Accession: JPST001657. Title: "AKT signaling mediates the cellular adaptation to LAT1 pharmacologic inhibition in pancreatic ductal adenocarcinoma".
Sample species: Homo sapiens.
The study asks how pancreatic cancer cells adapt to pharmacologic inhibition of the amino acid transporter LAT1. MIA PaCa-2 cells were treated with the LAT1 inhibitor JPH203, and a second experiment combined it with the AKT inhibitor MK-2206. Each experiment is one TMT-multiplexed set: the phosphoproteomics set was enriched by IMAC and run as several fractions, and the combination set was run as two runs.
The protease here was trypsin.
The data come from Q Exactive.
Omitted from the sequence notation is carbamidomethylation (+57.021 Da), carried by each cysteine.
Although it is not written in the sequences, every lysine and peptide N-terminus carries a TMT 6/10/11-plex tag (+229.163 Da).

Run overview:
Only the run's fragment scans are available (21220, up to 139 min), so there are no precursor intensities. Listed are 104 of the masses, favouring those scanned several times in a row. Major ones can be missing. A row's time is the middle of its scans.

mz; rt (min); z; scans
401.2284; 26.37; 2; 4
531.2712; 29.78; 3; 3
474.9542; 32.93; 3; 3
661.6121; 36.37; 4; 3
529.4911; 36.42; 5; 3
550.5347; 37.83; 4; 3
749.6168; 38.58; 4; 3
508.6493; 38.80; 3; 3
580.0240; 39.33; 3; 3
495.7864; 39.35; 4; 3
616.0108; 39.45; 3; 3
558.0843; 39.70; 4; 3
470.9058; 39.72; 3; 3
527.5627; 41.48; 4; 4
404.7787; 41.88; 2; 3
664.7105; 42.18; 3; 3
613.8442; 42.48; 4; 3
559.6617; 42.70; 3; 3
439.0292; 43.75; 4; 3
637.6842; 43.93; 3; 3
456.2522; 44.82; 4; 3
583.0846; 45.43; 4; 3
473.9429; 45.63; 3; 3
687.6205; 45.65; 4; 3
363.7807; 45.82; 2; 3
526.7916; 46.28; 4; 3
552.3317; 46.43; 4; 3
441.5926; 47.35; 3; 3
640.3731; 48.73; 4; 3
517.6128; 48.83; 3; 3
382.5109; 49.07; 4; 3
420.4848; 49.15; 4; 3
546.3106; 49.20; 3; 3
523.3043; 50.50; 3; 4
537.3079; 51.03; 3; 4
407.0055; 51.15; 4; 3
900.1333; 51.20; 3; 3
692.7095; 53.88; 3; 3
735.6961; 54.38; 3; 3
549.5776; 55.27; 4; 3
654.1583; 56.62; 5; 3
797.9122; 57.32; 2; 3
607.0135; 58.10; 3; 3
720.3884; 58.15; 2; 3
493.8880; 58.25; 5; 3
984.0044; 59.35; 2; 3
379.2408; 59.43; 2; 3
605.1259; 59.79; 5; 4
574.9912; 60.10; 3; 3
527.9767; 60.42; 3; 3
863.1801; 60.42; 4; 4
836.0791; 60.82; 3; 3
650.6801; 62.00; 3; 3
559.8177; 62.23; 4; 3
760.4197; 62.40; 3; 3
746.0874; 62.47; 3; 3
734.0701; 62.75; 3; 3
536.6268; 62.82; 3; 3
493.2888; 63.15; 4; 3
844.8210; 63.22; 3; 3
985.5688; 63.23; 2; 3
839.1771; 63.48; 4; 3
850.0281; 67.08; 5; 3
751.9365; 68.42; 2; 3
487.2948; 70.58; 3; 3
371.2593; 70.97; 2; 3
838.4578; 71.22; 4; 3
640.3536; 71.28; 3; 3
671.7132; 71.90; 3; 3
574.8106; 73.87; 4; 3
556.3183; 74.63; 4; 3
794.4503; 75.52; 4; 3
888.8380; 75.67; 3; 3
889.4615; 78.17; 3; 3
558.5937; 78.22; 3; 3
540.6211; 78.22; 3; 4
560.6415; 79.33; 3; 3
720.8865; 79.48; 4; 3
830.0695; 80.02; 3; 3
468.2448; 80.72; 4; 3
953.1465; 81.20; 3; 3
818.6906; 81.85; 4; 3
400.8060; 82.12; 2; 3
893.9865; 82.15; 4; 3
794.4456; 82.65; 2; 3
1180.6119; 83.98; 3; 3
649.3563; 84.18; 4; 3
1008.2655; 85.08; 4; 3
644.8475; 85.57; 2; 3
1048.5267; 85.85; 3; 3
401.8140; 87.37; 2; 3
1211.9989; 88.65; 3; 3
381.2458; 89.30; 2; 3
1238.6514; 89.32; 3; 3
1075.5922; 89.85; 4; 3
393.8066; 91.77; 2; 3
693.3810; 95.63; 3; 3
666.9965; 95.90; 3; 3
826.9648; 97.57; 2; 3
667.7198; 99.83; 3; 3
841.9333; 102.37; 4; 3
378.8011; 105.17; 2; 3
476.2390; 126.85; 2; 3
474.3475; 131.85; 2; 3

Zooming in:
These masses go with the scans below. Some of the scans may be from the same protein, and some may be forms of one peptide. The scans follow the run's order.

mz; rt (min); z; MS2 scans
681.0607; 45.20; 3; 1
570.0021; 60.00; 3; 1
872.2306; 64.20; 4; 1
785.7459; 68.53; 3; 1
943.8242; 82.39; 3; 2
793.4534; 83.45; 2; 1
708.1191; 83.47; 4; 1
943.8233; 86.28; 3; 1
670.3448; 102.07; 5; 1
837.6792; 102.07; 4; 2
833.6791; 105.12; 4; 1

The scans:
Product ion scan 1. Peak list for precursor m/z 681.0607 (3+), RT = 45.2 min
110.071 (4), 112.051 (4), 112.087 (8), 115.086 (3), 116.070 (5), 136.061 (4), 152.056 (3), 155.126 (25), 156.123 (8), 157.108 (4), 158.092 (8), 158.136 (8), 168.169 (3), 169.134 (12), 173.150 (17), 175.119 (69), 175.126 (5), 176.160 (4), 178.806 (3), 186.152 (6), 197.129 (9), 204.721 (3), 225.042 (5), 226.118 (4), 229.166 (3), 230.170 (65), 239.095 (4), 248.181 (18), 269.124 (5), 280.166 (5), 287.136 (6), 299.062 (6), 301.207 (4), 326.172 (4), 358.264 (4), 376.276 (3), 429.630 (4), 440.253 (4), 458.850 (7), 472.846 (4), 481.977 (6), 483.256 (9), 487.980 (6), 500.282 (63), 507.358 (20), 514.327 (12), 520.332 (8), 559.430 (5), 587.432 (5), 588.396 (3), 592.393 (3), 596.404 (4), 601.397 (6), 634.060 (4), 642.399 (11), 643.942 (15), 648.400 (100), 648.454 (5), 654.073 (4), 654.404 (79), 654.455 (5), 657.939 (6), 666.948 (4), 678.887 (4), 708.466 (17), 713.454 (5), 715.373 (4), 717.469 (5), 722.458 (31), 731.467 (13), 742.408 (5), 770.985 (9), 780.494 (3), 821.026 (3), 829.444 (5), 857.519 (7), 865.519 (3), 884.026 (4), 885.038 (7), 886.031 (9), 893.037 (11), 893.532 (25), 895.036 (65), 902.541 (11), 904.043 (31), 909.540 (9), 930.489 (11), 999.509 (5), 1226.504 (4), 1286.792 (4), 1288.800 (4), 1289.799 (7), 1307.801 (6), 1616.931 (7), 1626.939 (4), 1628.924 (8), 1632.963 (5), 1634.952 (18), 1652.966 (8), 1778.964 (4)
Marked peaks: 112.087 = imm R-NH3 | 157.108 = y1-H2O | 158.092 = y1-NH3 | 175.119 = y1 | 230.170 = intact tag | 287.136 = y2-NH3 | 326.172 = internal EPV | 472.846 = b2++ | 483.256 = y4-NH3 | 500.282 = y4 | 507.358 = b3-H3PO4++ | 559.430 = a1 | 587.432 = b1 | 601.397 = b5-H3PO4++ | 648.400 = precursor-H3PO4+++ | 657.939 = b6-H3PO4++ | 678.887 = y10-H3PO4++ | 722.458 = b7-H3PO4++ | 742.408 = y6 | 770.985 = b8-H3PO4++ | 829.444 = y7 | 885.038 = b10-H3PO4++ | 930.489 = y8 | 999.509 = y9-H3PO4
Peptide call: KKS[Phospho]TSLEPVER - 99%
Source protein: Actin filament-associated protein 1-like 2 (AFAP1L2, Q8N4X5)

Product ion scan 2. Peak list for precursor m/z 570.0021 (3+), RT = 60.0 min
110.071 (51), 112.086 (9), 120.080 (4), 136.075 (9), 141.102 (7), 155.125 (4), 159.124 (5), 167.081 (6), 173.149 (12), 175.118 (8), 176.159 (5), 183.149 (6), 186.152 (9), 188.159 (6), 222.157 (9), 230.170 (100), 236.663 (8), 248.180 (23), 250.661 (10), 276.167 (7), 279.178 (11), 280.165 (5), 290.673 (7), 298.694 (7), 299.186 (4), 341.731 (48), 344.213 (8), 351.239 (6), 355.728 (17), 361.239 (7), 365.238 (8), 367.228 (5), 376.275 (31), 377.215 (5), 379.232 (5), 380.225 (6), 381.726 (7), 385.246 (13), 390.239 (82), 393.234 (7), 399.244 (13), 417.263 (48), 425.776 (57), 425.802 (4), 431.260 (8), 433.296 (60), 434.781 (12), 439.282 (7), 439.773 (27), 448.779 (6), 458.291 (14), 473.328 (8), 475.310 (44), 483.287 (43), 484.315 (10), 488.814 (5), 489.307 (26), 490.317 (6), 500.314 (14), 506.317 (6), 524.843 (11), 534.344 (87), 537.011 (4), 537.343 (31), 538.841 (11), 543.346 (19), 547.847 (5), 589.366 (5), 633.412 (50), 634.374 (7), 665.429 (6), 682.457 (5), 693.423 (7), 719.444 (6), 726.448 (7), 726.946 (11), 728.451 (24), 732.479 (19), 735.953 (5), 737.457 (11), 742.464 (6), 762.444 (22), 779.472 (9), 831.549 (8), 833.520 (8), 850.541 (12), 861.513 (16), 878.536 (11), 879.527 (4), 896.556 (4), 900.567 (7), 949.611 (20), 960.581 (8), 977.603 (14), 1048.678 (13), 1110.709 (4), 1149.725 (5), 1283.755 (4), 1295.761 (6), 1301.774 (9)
Marked peaks: 112.086 = imm R-NH3 | 230.170 = intact tag | 250.661 = b2++ | 290.673 = b3-NH3++ | 299.186 = b3++ | 344.213 = b1 | 355.728 = b4++ | 376.275 = y1 | 390.239 = b5-H3PO4++ | 433.296 = y2 | 439.773 = b6-H3PO4++ | 483.287 = b2-NH3 | 489.307 = b7-H3PO4++ | 500.314 = b2 | 534.344 = y3 | 537.343 = precursor-H3PO4+++ | 538.841 = b8-H3PO4++ | 589.366 = b9-H3PO4++ | 633.412 = y4 | 693.423 = b4-NH3 | 732.479 = y5 | 779.472 = b5-H3PO4 | 831.549 = y6 | 878.536 = b6-H3PO4 | 900.567 = y7-H3PO4 | 977.603 = b7-H3PO4 | 1110.709 = y9-H3PO4
Peptide call: NRPLS[Phospho]VVVTGK - 99%
Source protein: Actin filament-associated protein 1-like 2 (AFAP1L2, Q8N4X5)

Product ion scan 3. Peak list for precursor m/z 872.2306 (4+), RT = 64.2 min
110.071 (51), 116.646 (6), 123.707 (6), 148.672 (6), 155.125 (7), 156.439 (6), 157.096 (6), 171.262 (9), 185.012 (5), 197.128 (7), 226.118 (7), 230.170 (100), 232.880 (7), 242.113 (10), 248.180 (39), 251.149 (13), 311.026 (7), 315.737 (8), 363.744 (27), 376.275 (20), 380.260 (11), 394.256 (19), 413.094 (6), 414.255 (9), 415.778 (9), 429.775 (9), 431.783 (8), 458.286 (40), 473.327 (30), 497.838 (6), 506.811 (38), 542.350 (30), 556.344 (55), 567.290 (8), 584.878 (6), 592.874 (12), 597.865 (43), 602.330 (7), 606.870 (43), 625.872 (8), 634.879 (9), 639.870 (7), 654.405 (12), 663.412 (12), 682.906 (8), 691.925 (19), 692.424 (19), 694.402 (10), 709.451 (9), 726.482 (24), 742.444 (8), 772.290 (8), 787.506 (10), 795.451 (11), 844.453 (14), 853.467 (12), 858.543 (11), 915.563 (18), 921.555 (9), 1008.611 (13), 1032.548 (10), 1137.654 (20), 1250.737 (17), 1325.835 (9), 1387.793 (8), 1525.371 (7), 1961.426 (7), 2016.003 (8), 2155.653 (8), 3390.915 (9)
Marked peaks: 110.071 = imm H | 197.128 = internal PV | 226.118 = internal AGP | 230.170 = intact tag | 251.149 = internal HL | 363.744 = y4++ | 376.275 = y1 | 394.256 = b3++ | 429.775 = b4++ | 458.286 = b5++ | 473.327 = y2 | 506.811 = b6++ | 556.344 = b7++ | 597.865 = b8-H2O++ | 606.870 = b8++ | 625.872 = y9-H3PO4++ | 654.405 = b9-H2O++ | 663.412 = b9++ | 691.925 = b10++ | 692.424 = b10++ 13C | 694.402 = y10-H3PO4++ | 709.451 = y4-NH3 | 726.482 = y4 | 742.444 = b11++ | 787.506 = b3 | 795.451 = y12-H3PO4++ | 858.543 = b4 | 915.563 = b5 | 1008.611 = y7-H3PO4 | 1137.654 = y8-H3PO4 | 1250.737 = y9-H3PO4 | 1387.793 = y10-H3PO4
Peptide call: KAEAGPVTLGTTVDTTHLENVS[Phospho]PRPK - 99%
Source protein: Actin filament-associated protein 1-like 2 (AFAP1L2, Q8N4X5)

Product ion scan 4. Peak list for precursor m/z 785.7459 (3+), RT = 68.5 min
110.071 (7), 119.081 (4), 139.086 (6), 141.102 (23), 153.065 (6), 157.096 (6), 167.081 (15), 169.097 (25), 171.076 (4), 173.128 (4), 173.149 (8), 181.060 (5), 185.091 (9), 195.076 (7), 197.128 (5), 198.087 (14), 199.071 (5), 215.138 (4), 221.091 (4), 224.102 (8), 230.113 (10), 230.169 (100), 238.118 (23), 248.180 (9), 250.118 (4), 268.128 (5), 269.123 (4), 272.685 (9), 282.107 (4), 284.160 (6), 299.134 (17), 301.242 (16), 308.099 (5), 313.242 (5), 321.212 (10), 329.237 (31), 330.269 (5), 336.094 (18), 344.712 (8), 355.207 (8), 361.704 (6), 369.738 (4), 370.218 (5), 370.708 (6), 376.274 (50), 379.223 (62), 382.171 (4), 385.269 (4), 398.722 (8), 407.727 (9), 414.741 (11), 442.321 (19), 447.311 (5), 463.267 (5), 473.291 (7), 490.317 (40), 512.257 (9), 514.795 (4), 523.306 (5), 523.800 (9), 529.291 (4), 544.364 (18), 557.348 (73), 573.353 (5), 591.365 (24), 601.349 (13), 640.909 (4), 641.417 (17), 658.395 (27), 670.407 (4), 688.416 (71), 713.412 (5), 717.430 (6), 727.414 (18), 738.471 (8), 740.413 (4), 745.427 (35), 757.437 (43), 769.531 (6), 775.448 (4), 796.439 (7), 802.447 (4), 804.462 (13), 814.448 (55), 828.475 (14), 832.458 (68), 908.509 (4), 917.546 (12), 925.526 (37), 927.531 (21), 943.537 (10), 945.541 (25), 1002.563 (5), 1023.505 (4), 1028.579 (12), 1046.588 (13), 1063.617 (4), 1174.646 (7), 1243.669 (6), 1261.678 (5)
Marked peaks: 141.102 = internal AP-CO | 169.097 = internal AP | 197.128 = internal LT-H2O | 215.138 = internal LT | 230.113 = internal TQ | 230.169 = intact tag | 301.242 = a1 | 329.237 = b1 | 336.094 = internal PAS[Phospho] | 344.712 = y4++ | 376.274 = y1 | 379.223 = y5-H3PO4++ | 414.741 = y6-H3PO4++ | 442.321 = b2 | 463.267 = y7-H3PO4++ | 473.291 = y2-NH3 | 490.317 = y2 | 512.257 = y7++ | 557.348 = b3 | 573.353 = y3-H2O | 591.365 = y3 | 658.395 = b4 | 670.407 = y4-H2O | 688.416 = y4 | 717.430 = a5 | 727.414 = b5-H2O | 745.427 = b5 | 757.437 = y5-H3PO4 | 804.462 = a6 | 814.448 = b6-H2O | 828.475 = y6-H3PO4 | 832.458 = b6 | 917.546 = a7 | 925.526 = y7-H3PO4 | 927.531 = b7-H2O | 945.541 = b7 | 1023.505 = y7 | 1028.579 = b8-H2O | 1046.588 = b8 | 1174.646 = b9 | 1243.669 = b10-H2O | 1261.678 = b10
Peptide call: VLDTSSLTQSAPAS[Phospho]PTNK - 99%
Source protein: Regulatory-associated protein of mTOR (RPTOR, Q8N122)

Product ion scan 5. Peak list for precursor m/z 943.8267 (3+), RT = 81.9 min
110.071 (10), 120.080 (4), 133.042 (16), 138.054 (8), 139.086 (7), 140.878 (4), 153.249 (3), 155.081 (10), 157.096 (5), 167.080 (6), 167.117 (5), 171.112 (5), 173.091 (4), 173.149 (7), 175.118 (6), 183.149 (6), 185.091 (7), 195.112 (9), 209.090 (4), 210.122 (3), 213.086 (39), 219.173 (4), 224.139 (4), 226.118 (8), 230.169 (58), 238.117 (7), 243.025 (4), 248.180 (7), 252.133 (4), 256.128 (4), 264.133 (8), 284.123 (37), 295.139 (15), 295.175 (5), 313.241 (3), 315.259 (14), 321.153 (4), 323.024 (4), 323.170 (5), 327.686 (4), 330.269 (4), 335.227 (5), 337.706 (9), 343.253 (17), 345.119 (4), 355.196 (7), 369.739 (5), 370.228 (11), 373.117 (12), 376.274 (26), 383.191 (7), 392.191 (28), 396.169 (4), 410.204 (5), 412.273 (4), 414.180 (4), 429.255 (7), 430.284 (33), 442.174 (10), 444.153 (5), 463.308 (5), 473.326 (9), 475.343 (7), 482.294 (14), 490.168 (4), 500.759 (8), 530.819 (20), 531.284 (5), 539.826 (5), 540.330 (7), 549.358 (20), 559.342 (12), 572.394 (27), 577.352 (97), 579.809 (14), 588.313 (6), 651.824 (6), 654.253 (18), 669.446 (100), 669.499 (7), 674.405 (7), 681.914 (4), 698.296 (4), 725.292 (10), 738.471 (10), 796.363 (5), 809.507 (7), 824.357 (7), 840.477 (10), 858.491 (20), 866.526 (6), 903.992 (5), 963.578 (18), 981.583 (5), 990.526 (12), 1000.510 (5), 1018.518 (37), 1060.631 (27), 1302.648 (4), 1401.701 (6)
Marked peaks: 120.080 = imm F | 133.042 = imm C(cam) | 155.081 = internal PG | 157.096 = internal PS-CO | 167.080 = internal PS-H2O | 167.117 = internal PP-CO | 171.112 = internal AV | 173.091 = internal AT | 185.091 = internal PS | 195.112 = internal PP | 213.086 = internal PD | 226.118 = internal PGA | 230.169 = intact tag | 252.133 = internal PPG | 284.123 = internal PDA | 315.259 = a1 | 323.170 = internal PPGA | 335.227 = y4++ | 343.253 = b1 | 345.119 = internal PSC | 369.739 = y5-H3PO4++ | 373.117 = internal CPD | 376.274 = y1 | 383.191 = internal PDAV | 412.273 = b2-H2O | 430.284 = b2 | 442.174 = internal PPSC | 444.153 = internal CPDA | 475.343 = y2 | 482.294 = y8-H3PO4++ | 490.168 = internal PPGAS[Phospho] | 530.819 = y9-H3PO4++ | 531.284 = y8++ | 549.358 = a3 | 559.342 = b3-H2O | 572.394 = y3 | 577.352 = b3 | 579.809 = y9++ | 654.253 = internal PPSCPD | 669.446 = y4 | 674.405 = b4 | 738.471 = y5-H3PO4 | 809.507 = y6-H3PO4 | 840.477 = b6-H2O | 858.491 = b6 | 866.526 = y7-H3PO4 | 963.578 = y8-H3PO4 | 990.526 = a7 | 1000.510 = b7-H2O | 1018.518 = b7 | 1060.631 = y9-H3PO4
Peptide call: ISFPPSCPDAVVATPPGAS[Phospho]PPVK - 99%
Source protein: Actin filament-associated protein 1-like 2 (AFAP1L2, Q8N4X5)

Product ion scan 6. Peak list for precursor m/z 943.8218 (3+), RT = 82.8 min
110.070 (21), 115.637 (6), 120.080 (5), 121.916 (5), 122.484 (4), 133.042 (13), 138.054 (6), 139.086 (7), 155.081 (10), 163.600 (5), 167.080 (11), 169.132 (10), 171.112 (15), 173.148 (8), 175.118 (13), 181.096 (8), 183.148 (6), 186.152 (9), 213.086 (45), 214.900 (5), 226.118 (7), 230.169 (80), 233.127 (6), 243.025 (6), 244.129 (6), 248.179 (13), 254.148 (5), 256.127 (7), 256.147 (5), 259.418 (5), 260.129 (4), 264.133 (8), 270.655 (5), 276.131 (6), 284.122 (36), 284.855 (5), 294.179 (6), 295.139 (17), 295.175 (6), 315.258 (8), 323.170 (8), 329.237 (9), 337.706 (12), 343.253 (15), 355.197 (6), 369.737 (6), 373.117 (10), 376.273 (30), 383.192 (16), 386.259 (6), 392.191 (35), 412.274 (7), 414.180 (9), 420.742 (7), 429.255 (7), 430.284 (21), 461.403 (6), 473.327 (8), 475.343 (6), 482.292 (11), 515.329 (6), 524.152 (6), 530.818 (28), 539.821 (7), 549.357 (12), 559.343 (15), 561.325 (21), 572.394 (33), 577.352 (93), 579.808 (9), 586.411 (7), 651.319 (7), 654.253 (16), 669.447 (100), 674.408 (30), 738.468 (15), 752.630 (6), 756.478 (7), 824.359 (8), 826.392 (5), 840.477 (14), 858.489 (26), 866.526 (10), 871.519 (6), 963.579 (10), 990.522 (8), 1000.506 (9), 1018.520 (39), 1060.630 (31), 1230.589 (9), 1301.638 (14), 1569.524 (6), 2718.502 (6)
The same precursor as scan 5. The peaks in common include that scan's b4, b6, b7, y1, y2, y3, y4 and y9++.
Marked peaks: 120.080 = imm F | 133.042 = imm C(cam) | 155.081 = internal PG | 171.112 = internal AV | 213.086 = internal PD | 226.118 = internal PGA | 230.169 = intact tag | 284.122 = internal PDA | 294.179 = internal PPV | 315.258 = a1 | 323.170 = internal PPGA | 343.253 = b1 | 369.737 = y5-H3PO4++ | 373.117 = internal CPD | 376.273 = y1 | 383.192 = internal PDAV | 412.274 = b2-H2O | 430.284 = b2 | 475.343 = y2 | 482.292 = y8-H3PO4++ | 530.818 = y9-H3PO4++ | 549.357 = a3 | 559.343 = b3-H2O | 572.394 = y3 | 577.352 = b3 | 579.808 = y9++ | 654.253 = internal PPSCPD | 669.447 = y4 | 674.408 = b4 | 738.468 = y5-H3PO4 | 840.477 = b6-H2O | 858.489 = b6 | 866.526 = y7-H3PO4 | 963.579 = y8-H3PO4 | 990.522 = a7 | 1000.506 = b7-H2O | 1018.520 = b7 | 1060.630 = y9-H3PO4 | 1230.589 = b9 | 1301.638 = b10
Peptide call: ISFPPSCPDAVVATPPGAS[Phospho]PPVK - 90%
Source protein: Actin filament-associated protein 1-like 2 (AFAP1L2, Q8N4X5)

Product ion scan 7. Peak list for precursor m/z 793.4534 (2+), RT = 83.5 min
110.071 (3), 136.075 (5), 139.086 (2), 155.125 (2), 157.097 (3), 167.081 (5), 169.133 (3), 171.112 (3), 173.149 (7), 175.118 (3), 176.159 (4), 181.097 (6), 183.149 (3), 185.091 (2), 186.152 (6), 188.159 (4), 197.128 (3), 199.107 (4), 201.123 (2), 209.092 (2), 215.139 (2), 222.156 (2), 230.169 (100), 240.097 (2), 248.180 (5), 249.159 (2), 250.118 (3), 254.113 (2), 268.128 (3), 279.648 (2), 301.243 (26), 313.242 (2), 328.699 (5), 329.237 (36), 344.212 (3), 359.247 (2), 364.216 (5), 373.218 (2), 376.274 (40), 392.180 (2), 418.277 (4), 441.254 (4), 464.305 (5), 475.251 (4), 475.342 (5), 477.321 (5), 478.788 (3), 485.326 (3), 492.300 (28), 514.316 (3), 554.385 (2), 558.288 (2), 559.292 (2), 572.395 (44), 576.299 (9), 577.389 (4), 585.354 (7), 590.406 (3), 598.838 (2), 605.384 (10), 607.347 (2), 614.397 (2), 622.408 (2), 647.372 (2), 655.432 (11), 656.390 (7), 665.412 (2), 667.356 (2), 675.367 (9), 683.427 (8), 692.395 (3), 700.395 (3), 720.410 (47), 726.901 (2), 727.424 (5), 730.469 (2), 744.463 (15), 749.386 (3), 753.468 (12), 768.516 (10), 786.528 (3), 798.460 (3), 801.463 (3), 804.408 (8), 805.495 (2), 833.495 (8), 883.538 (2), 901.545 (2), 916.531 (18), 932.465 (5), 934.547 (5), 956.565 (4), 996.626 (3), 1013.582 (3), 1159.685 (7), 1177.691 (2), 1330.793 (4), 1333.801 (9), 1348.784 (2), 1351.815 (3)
Marked peaks: 136.075 = imm Y | 169.133 = internal PV-CO | 197.128 = internal PV | 230.169 = intact tag | 301.243 = a1 | 329.237 = b1 | 359.247 = y1-NH3 | 376.274 = y1 | 392.180 = internal YLD | 464.305 = a2 | 475.342 = y2 | 492.300 = b2 | 554.385 = y3-H2O | 572.395 = y3 | 577.389 = a3 | 605.384 = b3 | 655.432 = y4-H3PO4 | 720.410 = b4 | 744.463 = precursor-H3PO4++ | 768.516 = y5-H3PO4 | 805.495 = a5 | 833.495 = b5 | 883.538 = y6-H3PO4 | 916.531 = b6-H3PO4 | 996.626 = y7-H3PO4 | 1013.582 = b7-H3PO4 | 1159.685 = y8-H3PO4
Peptide call: VYLDLT[Phospho]PVK - 99%
Source protein: Actin filament-associated protein 1-like 2 (AFAP1L2, Q8N4X5)

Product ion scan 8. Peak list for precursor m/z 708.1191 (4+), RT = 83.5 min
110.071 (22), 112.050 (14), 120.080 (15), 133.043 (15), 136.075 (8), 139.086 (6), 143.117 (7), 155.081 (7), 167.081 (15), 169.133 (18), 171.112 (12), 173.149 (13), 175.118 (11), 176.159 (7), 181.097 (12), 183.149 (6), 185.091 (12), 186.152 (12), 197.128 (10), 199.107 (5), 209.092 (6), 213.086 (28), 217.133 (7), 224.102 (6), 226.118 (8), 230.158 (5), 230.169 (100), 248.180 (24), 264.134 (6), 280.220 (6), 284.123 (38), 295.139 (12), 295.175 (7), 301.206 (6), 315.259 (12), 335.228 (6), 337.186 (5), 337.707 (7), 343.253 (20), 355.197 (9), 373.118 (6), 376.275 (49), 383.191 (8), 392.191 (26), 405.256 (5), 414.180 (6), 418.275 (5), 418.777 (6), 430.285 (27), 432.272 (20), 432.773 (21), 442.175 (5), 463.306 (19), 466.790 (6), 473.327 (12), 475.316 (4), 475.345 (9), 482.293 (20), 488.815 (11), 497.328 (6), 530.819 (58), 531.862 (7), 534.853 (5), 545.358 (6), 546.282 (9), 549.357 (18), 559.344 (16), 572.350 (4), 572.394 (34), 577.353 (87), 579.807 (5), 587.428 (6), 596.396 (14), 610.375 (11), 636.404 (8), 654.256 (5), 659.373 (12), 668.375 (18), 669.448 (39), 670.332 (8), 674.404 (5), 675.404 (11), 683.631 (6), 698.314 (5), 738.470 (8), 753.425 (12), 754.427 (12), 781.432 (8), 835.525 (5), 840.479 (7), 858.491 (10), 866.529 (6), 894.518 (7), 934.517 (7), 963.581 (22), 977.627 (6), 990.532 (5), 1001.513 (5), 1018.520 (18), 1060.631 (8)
Same neutral mass as scan 6, in a different charge state. Recurring here: that scan's b4, b6, b7, y1, y2, y3, y4 and y9++.
Marked peaks: 120.080 = imm F | 133.043 = imm C(cam) | 226.118 = internal PGA | 230.169 = intact tag | 284.123 = internal PDA | 315.259 = a1 | 335.228 = y4++ | 343.253 = b1 | 373.118 = internal CPD | 376.275 = y1 | 383.191 = internal PDAV | 405.256 = y6-H3PO4++ | 430.285 = b2 | 442.175 = internal PPSC | 475.345 = y2 | 482.293 = y8-H3PO4++ | 530.819 = y9-H3PO4++ | 549.357 = a3 | 559.344 = b3-H2O | 572.394 = y3 | 577.353 = b3 | 579.807 = y9++ | 654.256 = internal PPSCPD | 669.448 = y4 | 674.404 = b4 | 683.631 = precursor-H3PO4++++ | 738.470 = y5-H3PO4 | 840.479 = b6-H2O | 858.491 = b6 | 866.529 = y7-H3PO4 | 963.581 = y8-H3PO4 | 990.532 = a7 | 1018.520 = b7 | 1060.631 = y9-H3PO4
Peptide call: ISFPPSCPDAVVATPPGAS[Phospho]PPVK - 99%
Source protein: Actin filament-associated protein 1-like 2 (AFAP1L2, Q8N4X5)

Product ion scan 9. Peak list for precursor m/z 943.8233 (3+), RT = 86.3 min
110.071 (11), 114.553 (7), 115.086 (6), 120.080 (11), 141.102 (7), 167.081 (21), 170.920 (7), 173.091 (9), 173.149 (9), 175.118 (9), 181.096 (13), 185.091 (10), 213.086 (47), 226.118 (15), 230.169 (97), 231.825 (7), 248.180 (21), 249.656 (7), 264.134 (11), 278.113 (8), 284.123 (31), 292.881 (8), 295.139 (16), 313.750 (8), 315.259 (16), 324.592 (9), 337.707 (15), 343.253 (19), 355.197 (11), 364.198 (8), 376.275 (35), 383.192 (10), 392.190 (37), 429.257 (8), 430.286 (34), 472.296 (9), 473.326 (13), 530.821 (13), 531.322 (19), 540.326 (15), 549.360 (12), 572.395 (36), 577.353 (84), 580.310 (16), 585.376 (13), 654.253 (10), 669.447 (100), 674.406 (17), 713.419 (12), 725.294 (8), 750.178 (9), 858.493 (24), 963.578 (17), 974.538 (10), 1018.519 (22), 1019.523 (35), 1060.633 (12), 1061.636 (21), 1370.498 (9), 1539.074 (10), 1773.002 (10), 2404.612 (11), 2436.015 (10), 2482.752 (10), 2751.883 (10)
Same neutral mass as scan 8, in a different charge state, but 3 min later. Recurring here: scan 8's b2, b3, b4, b6, b7, y1, y3 and y4.
Marked peaks: 120.080 = imm F | 226.118 = internal PGA | 230.169 = intact tag | 284.123 = internal PDA | 315.259 = a1 | 343.253 = b1 | 376.275 = y1 | 383.192 = internal PDAV | 430.286 = b2 | 530.821 = y9-H3PO4++ | 549.360 = a3 | 572.395 = y3 | 577.353 = b3 | 654.253 = internal PPSCPD | 669.447 = y4 | 674.406 = b4 | 858.493 = b6 | 963.578 = y8-H3PO4 | 1018.519 = b7 | 1060.633 = y9-H3PO4
Peptide call: ISFPPSCPDAVVATPPGAS[Phospho]PPVK - 99%
Source protein: Actin filament-associated protein 1-like 2 (AFAP1L2, Q8N4X5)

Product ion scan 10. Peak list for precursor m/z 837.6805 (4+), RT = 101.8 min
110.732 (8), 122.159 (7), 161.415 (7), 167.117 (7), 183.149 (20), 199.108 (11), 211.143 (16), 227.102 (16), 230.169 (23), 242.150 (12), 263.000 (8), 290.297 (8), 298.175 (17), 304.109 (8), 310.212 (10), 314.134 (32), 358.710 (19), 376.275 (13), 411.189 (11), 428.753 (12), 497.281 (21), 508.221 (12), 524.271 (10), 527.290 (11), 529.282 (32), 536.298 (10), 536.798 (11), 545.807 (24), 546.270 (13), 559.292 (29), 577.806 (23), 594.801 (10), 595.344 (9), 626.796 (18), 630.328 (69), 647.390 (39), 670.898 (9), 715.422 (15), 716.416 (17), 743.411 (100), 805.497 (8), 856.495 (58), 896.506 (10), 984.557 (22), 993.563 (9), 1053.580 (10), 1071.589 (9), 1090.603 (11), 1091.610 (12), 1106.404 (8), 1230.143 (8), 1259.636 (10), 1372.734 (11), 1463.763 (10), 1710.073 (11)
Marked peaks: 183.149 = internal PI-CO | 199.108 = internal TP | 211.143 = internal PI | 227.102 = internal PE | 230.169 = intact tag | 242.150 = internal LQ | 298.175 = internal SPI | 310.212 = internal PIV | 314.134 = internal PES | 358.710 = y5-H3PO4++ | 376.275 = y1 | 411.189 = internal PESP | 524.271 = internal PESPI | 529.282 = y8-H3PO4++ | 559.292 = b3 | 577.806 = y9-H3PO4++ | 626.796 = y9++ | 630.328 = b4 | 647.390 = y4 | 715.422 = a5 | 716.416 = y5-H3PO4 | 743.411 = b5 | 856.495 = b6 | 984.557 = b7 | 1053.580 = b8-H2O | 1071.589 = b8 | 1259.636 = b10 | 1372.734 = b11
Peptide call: EAEALLQSMGLTPESPIVPPPM[Oxidation]S[Phospho]PSSK - 99%
Source protein: Isoform 2B of Cytoplasmic dynein 1 intermediate chain 2 (DYNC1I2, Q13409-2)

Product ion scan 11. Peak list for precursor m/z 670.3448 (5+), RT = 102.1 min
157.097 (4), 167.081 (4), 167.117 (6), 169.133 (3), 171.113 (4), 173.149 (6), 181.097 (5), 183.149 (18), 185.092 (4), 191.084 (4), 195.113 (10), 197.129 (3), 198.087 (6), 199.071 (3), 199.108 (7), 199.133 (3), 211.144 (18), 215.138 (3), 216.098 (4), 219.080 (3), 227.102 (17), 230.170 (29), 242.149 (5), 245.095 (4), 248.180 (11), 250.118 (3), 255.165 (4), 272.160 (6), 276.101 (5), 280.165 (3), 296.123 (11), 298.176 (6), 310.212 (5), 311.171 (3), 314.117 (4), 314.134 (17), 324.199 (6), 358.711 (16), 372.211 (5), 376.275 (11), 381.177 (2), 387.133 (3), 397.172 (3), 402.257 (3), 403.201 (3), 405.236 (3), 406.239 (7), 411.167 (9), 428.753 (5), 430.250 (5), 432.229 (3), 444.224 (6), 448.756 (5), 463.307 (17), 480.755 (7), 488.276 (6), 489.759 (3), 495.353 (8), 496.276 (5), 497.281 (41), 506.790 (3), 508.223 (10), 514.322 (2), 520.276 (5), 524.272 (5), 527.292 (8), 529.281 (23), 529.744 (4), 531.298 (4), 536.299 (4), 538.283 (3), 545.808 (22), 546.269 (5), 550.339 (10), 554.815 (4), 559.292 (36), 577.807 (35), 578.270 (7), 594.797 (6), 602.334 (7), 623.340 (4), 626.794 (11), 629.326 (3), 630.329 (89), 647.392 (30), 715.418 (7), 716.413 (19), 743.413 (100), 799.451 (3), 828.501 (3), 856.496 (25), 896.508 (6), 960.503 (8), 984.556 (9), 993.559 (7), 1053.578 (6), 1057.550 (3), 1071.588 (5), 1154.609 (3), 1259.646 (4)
The same neutral mass as scan 10, at another charge and at about the same time. Shared peaks include scan 10's b5, b6, b7, b8, b10, y1, y4 and y9++.
Marked peaks: 157.097 = internal SP-CO | 167.081 = internal SP-H2O | 167.117 = internal PP-CO | 169.133 = internal VP-CO | 171.113 = internal GL | 181.097 = internal TP-H2O | 183.149 = internal PI-CO | 185.092 = internal SP | 191.084 = internal SM-CO | 195.113 = internal PP | 197.129 = internal VP | 198.087 = internal QS-H2O | 199.108 = internal TP | 211.144 = internal PI | 215.138 = internal LT | 216.098 = internal QS | 219.080 = internal SM | 227.102 = internal PE | 230.170 = intact tag | 242.149 = internal LQ | 245.095 = internal PM[Oxidation] | 272.160 = internal GLT | 276.101 = internal SMG | 280.165 = internal SPI-H2O | 296.123 = internal PES-H2O | 298.176 = internal SPI | 310.212 = internal PIV | 314.134 = internal PES | 324.199 = y4++ | 358.711 = y5-H3PO4++ | 376.275 = y1 | 402.257 = a2 | 403.201 = internal MGLT | 430.250 = b2 | 432.229 = y6-H3PO4++ | 463.307 = y2 | 480.755 = y7-H3PO4++ | 524.272 = internal PESPI | 529.281 = y8-H3PO4++ | 529.744 = y7++ | 531.298 = a3 | 546.269 = y8-CH4SO++ | 550.339 = y3 | 559.292 = b3 | 577.807 = y9-H3PO4++ | 578.270 = y8++ | 594.797 = y9-CH4SO++ | 602.334 = a4 | 623.340 = internal PESPIV | 626.794 = y9++ | 630.329 = b4 | 647.392 = y4 | 715.418 = a5 | 716.413 = y5-H3PO4 | 743.413 = b5 | 828.501 = a6 | 856.496 = b6 | 960.503 = y7-H3PO4 | 984.556 = b7 | 1053.578 = b8-H2O | 1057.550 = y8-H3PO4 | 1071.588 = b8 | 1154.609 = y9-H3PO4 | 1259.646 = b10
Peptide call: EAEALLQSMGLTPESPIVPPPM[Oxidation]S[Phospho]PSSK - 99%
Source protein: Isoform 2B of Cytoplasmic dynein 1 intermediate chain 2 (DYNC1I2, Q13409-2)

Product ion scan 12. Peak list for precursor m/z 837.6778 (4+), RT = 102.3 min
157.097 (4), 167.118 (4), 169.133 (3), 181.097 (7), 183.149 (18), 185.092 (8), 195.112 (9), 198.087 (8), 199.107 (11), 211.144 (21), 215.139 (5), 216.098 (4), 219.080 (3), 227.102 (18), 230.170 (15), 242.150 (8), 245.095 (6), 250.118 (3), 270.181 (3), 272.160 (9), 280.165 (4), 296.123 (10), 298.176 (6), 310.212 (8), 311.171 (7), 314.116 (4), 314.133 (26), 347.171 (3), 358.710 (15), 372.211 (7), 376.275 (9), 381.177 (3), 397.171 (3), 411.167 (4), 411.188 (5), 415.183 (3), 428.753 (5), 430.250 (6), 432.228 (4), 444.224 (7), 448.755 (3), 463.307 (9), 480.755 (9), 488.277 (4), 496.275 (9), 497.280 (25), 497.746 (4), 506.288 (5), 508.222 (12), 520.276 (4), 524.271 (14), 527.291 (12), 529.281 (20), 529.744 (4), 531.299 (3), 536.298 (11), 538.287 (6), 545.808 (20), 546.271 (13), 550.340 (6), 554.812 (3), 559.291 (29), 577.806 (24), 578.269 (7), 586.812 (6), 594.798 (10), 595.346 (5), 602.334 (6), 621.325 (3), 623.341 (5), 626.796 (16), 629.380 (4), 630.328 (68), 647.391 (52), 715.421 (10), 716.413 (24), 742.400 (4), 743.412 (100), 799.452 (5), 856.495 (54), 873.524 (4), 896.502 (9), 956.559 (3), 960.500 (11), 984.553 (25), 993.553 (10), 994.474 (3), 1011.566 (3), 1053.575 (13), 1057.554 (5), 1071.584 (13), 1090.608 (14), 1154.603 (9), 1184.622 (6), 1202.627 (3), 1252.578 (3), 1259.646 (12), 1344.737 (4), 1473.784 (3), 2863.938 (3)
Same neutral mass as scan 11, in a different charge state and at about the same time. The peaks in common include that scan's b10, y1, y2, y3, y4, y7++, y8++ and y9++.
Marked peaks: 157.097 = internal SP-CO | 167.118 = internal PP-CO | 181.097 = internal TP-H2O | 183.149 = internal PI-CO | 185.092 = internal SP | 195.112 = internal PP | 198.087 = internal QS-H2O | 199.107 = internal TP | 211.144 = internal PI | 215.139 = internal LT | 216.098 = internal QS | 219.080 = internal SM | 227.102 = internal PE | 230.170 = intact tag | 242.150 = internal LQ | 245.095 = internal PM[Oxidation] | 272.160 = internal GLT | 280.165 = internal SPI-H2O | 296.123 = internal PES-H2O | 298.176 = internal SPI | 310.212 = internal PIV | 314.133 = internal PES | 358.710 = y5-H3PO4++ | 376.275 = y1 | 411.188 = internal PESP | 415.183 = internal TPES | 430.250 = b2 | 432.228 = y6-H3PO4++ | 463.307 = y2 | 480.755 = y7-H3PO4++ | 497.746 = y7-CH4SO++ | 524.271 = internal PESPI | 529.281 = y8-H3PO4++ | 529.744 = y7++ | 531.299 = a3 | 546.271 = y8-CH4SO++ | 550.340 = y3 | 559.291 = b3 | 577.806 = y9-H3PO4++ | 578.269 = y8++ | 594.798 = y9-CH4SO++ | 602.334 = a4 | 623.341 = internal PESPIV | 626.796 = y9++ | 629.380 = y4-H2O | 630.328 = b4 | 647.391 = y4 | 715.421 = a5 | 716.413 = y5-H3PO4 | 743.412 = b5 | 856.495 = b6 | 956.559 = a7 | 960.500 = y7-H3PO4 | 984.553 = b7 | 994.474 = y7-CH4SO | 1053.575 = b8-H2O | 1057.554 = y8-H3PO4 | 1071.584 = b8 | 1154.603 = y9-H3PO4 | 1184.622 = b9-H2O | 1202.627 = b9 | 1252.578 = y9 | 1259.646 = b10 | 1473.784 = b12
Peptide call: EAEALLQSMGLTPESPIVPPPM[Oxidation]S[Phospho]PSSK - 99%
Source protein: Isoform 2B of Cytoplasmic dynein 1 intermediate chain 2 (DYNC1I2, Q13409-2)

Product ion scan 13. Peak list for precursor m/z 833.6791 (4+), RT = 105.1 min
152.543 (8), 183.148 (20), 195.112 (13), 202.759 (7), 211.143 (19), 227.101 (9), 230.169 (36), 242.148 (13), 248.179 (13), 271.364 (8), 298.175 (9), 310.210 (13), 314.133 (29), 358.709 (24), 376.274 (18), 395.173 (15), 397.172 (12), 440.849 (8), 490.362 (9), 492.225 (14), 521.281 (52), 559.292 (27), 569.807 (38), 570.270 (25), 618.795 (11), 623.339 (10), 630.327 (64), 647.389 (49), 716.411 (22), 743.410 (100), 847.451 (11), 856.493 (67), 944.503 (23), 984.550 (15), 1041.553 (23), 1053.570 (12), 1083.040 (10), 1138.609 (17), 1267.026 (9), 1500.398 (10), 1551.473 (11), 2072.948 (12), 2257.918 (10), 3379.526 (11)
Relative to scan 12, the neutral mass is about 15.99 Da lighter. Recurring here: that scan's b3, b4, b5, b6, b7, y1 and y4. Moved by the same mass, divided by the ion's charge: scan 12's y8++ to 570.270, y9++ to 618.795.
Marked peaks: 183.148 = internal PI-CO | 195.112 = internal PP | 211.143 = internal PI | 227.101 = internal PE | 230.169 = intact tag | 242.148 = internal LQ | 298.175 = internal SPI | 310.210 = internal PIV | 314.133 = internal PES | 358.709 = y5-H3PO4++ | 376.274 = y1 | 521.281 = y8-H3PO4++ | 559.292 = b3 | 569.807 = y9-H3PO4++ | 570.270 = y8++ | 618.795 = y9++ | 623.339 = internal PESPIV | 630.327 = b4 | 647.389 = y4 | 716.411 = y5-H3PO4 | 743.410 = b5 | 847.451 = y6-H3PO4 | 856.493 = b6 | 944.503 = y7-H3PO4 | 984.550 = b7 | 1041.553 = y8-H3PO4 | 1053.570 = b8-H2O | 1138.609 = y9-H3PO4
Peptide call: EAEALLQSMGLTPESPIVPPPMS[Phospho]PSSK - 90%
Source protein: Isoform 2B of Cytoplasmic dynein 1 intermediate chain 2 (DYNC1I2, Q13409-2)

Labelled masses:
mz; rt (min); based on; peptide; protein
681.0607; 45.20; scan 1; KKS[Phospho]TSLEPVER; AFAP1L2
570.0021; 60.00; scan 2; NRPLS[Phospho]VVVTGK; AFAP1L2
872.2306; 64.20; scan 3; KAEAGPVTLGTTVDTTHLENVS[Phospho]PRPK; AFAP1L2
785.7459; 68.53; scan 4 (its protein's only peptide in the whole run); VLDTSSLTQSAPAS[Phospho]PTNK; RPTOR (rests on one peptide)
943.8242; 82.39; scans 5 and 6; ISFPPSCPDAVVATPPGAS[Phospho]PPVK; AFAP1L2
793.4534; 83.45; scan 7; VYLDLT[Phospho]PVK; AFAP1L2
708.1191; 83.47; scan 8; ISFPPSCPDAVVATPPGAS[Phospho]PPVK; AFAP1L2
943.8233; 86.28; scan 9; ISFPPSCPDAVVATPPGAS[Phospho]PPVK; AFAP1L2
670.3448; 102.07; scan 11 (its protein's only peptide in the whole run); EAEALLQSMGLTPESPIVPPPM[Oxidation]S[Phospho]PSSK; DYNC1I2 (rests on one peptide)
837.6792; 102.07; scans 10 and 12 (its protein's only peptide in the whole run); EAEALLQSMGLTPESPIVPPPM[Oxidation]S[Phospho]PSSK; DYNC1I2 (rests on one peptide)
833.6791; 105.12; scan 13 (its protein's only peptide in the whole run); EAEALLQSMGLTPESPIVPPPMS[Phospho]PSSK; DYNC1I2 (rests on one peptide)

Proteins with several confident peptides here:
- Scans 1, 2, 3, 5, 6, 7, 8 and 9: 5 peptides of Actin filament-associated protein 1-like 2 (AFAP1L2, Q8N4X5). These scans cover residues 342-352, 536-544, 622-644, 746-771 and 792-802 of its 818 residues.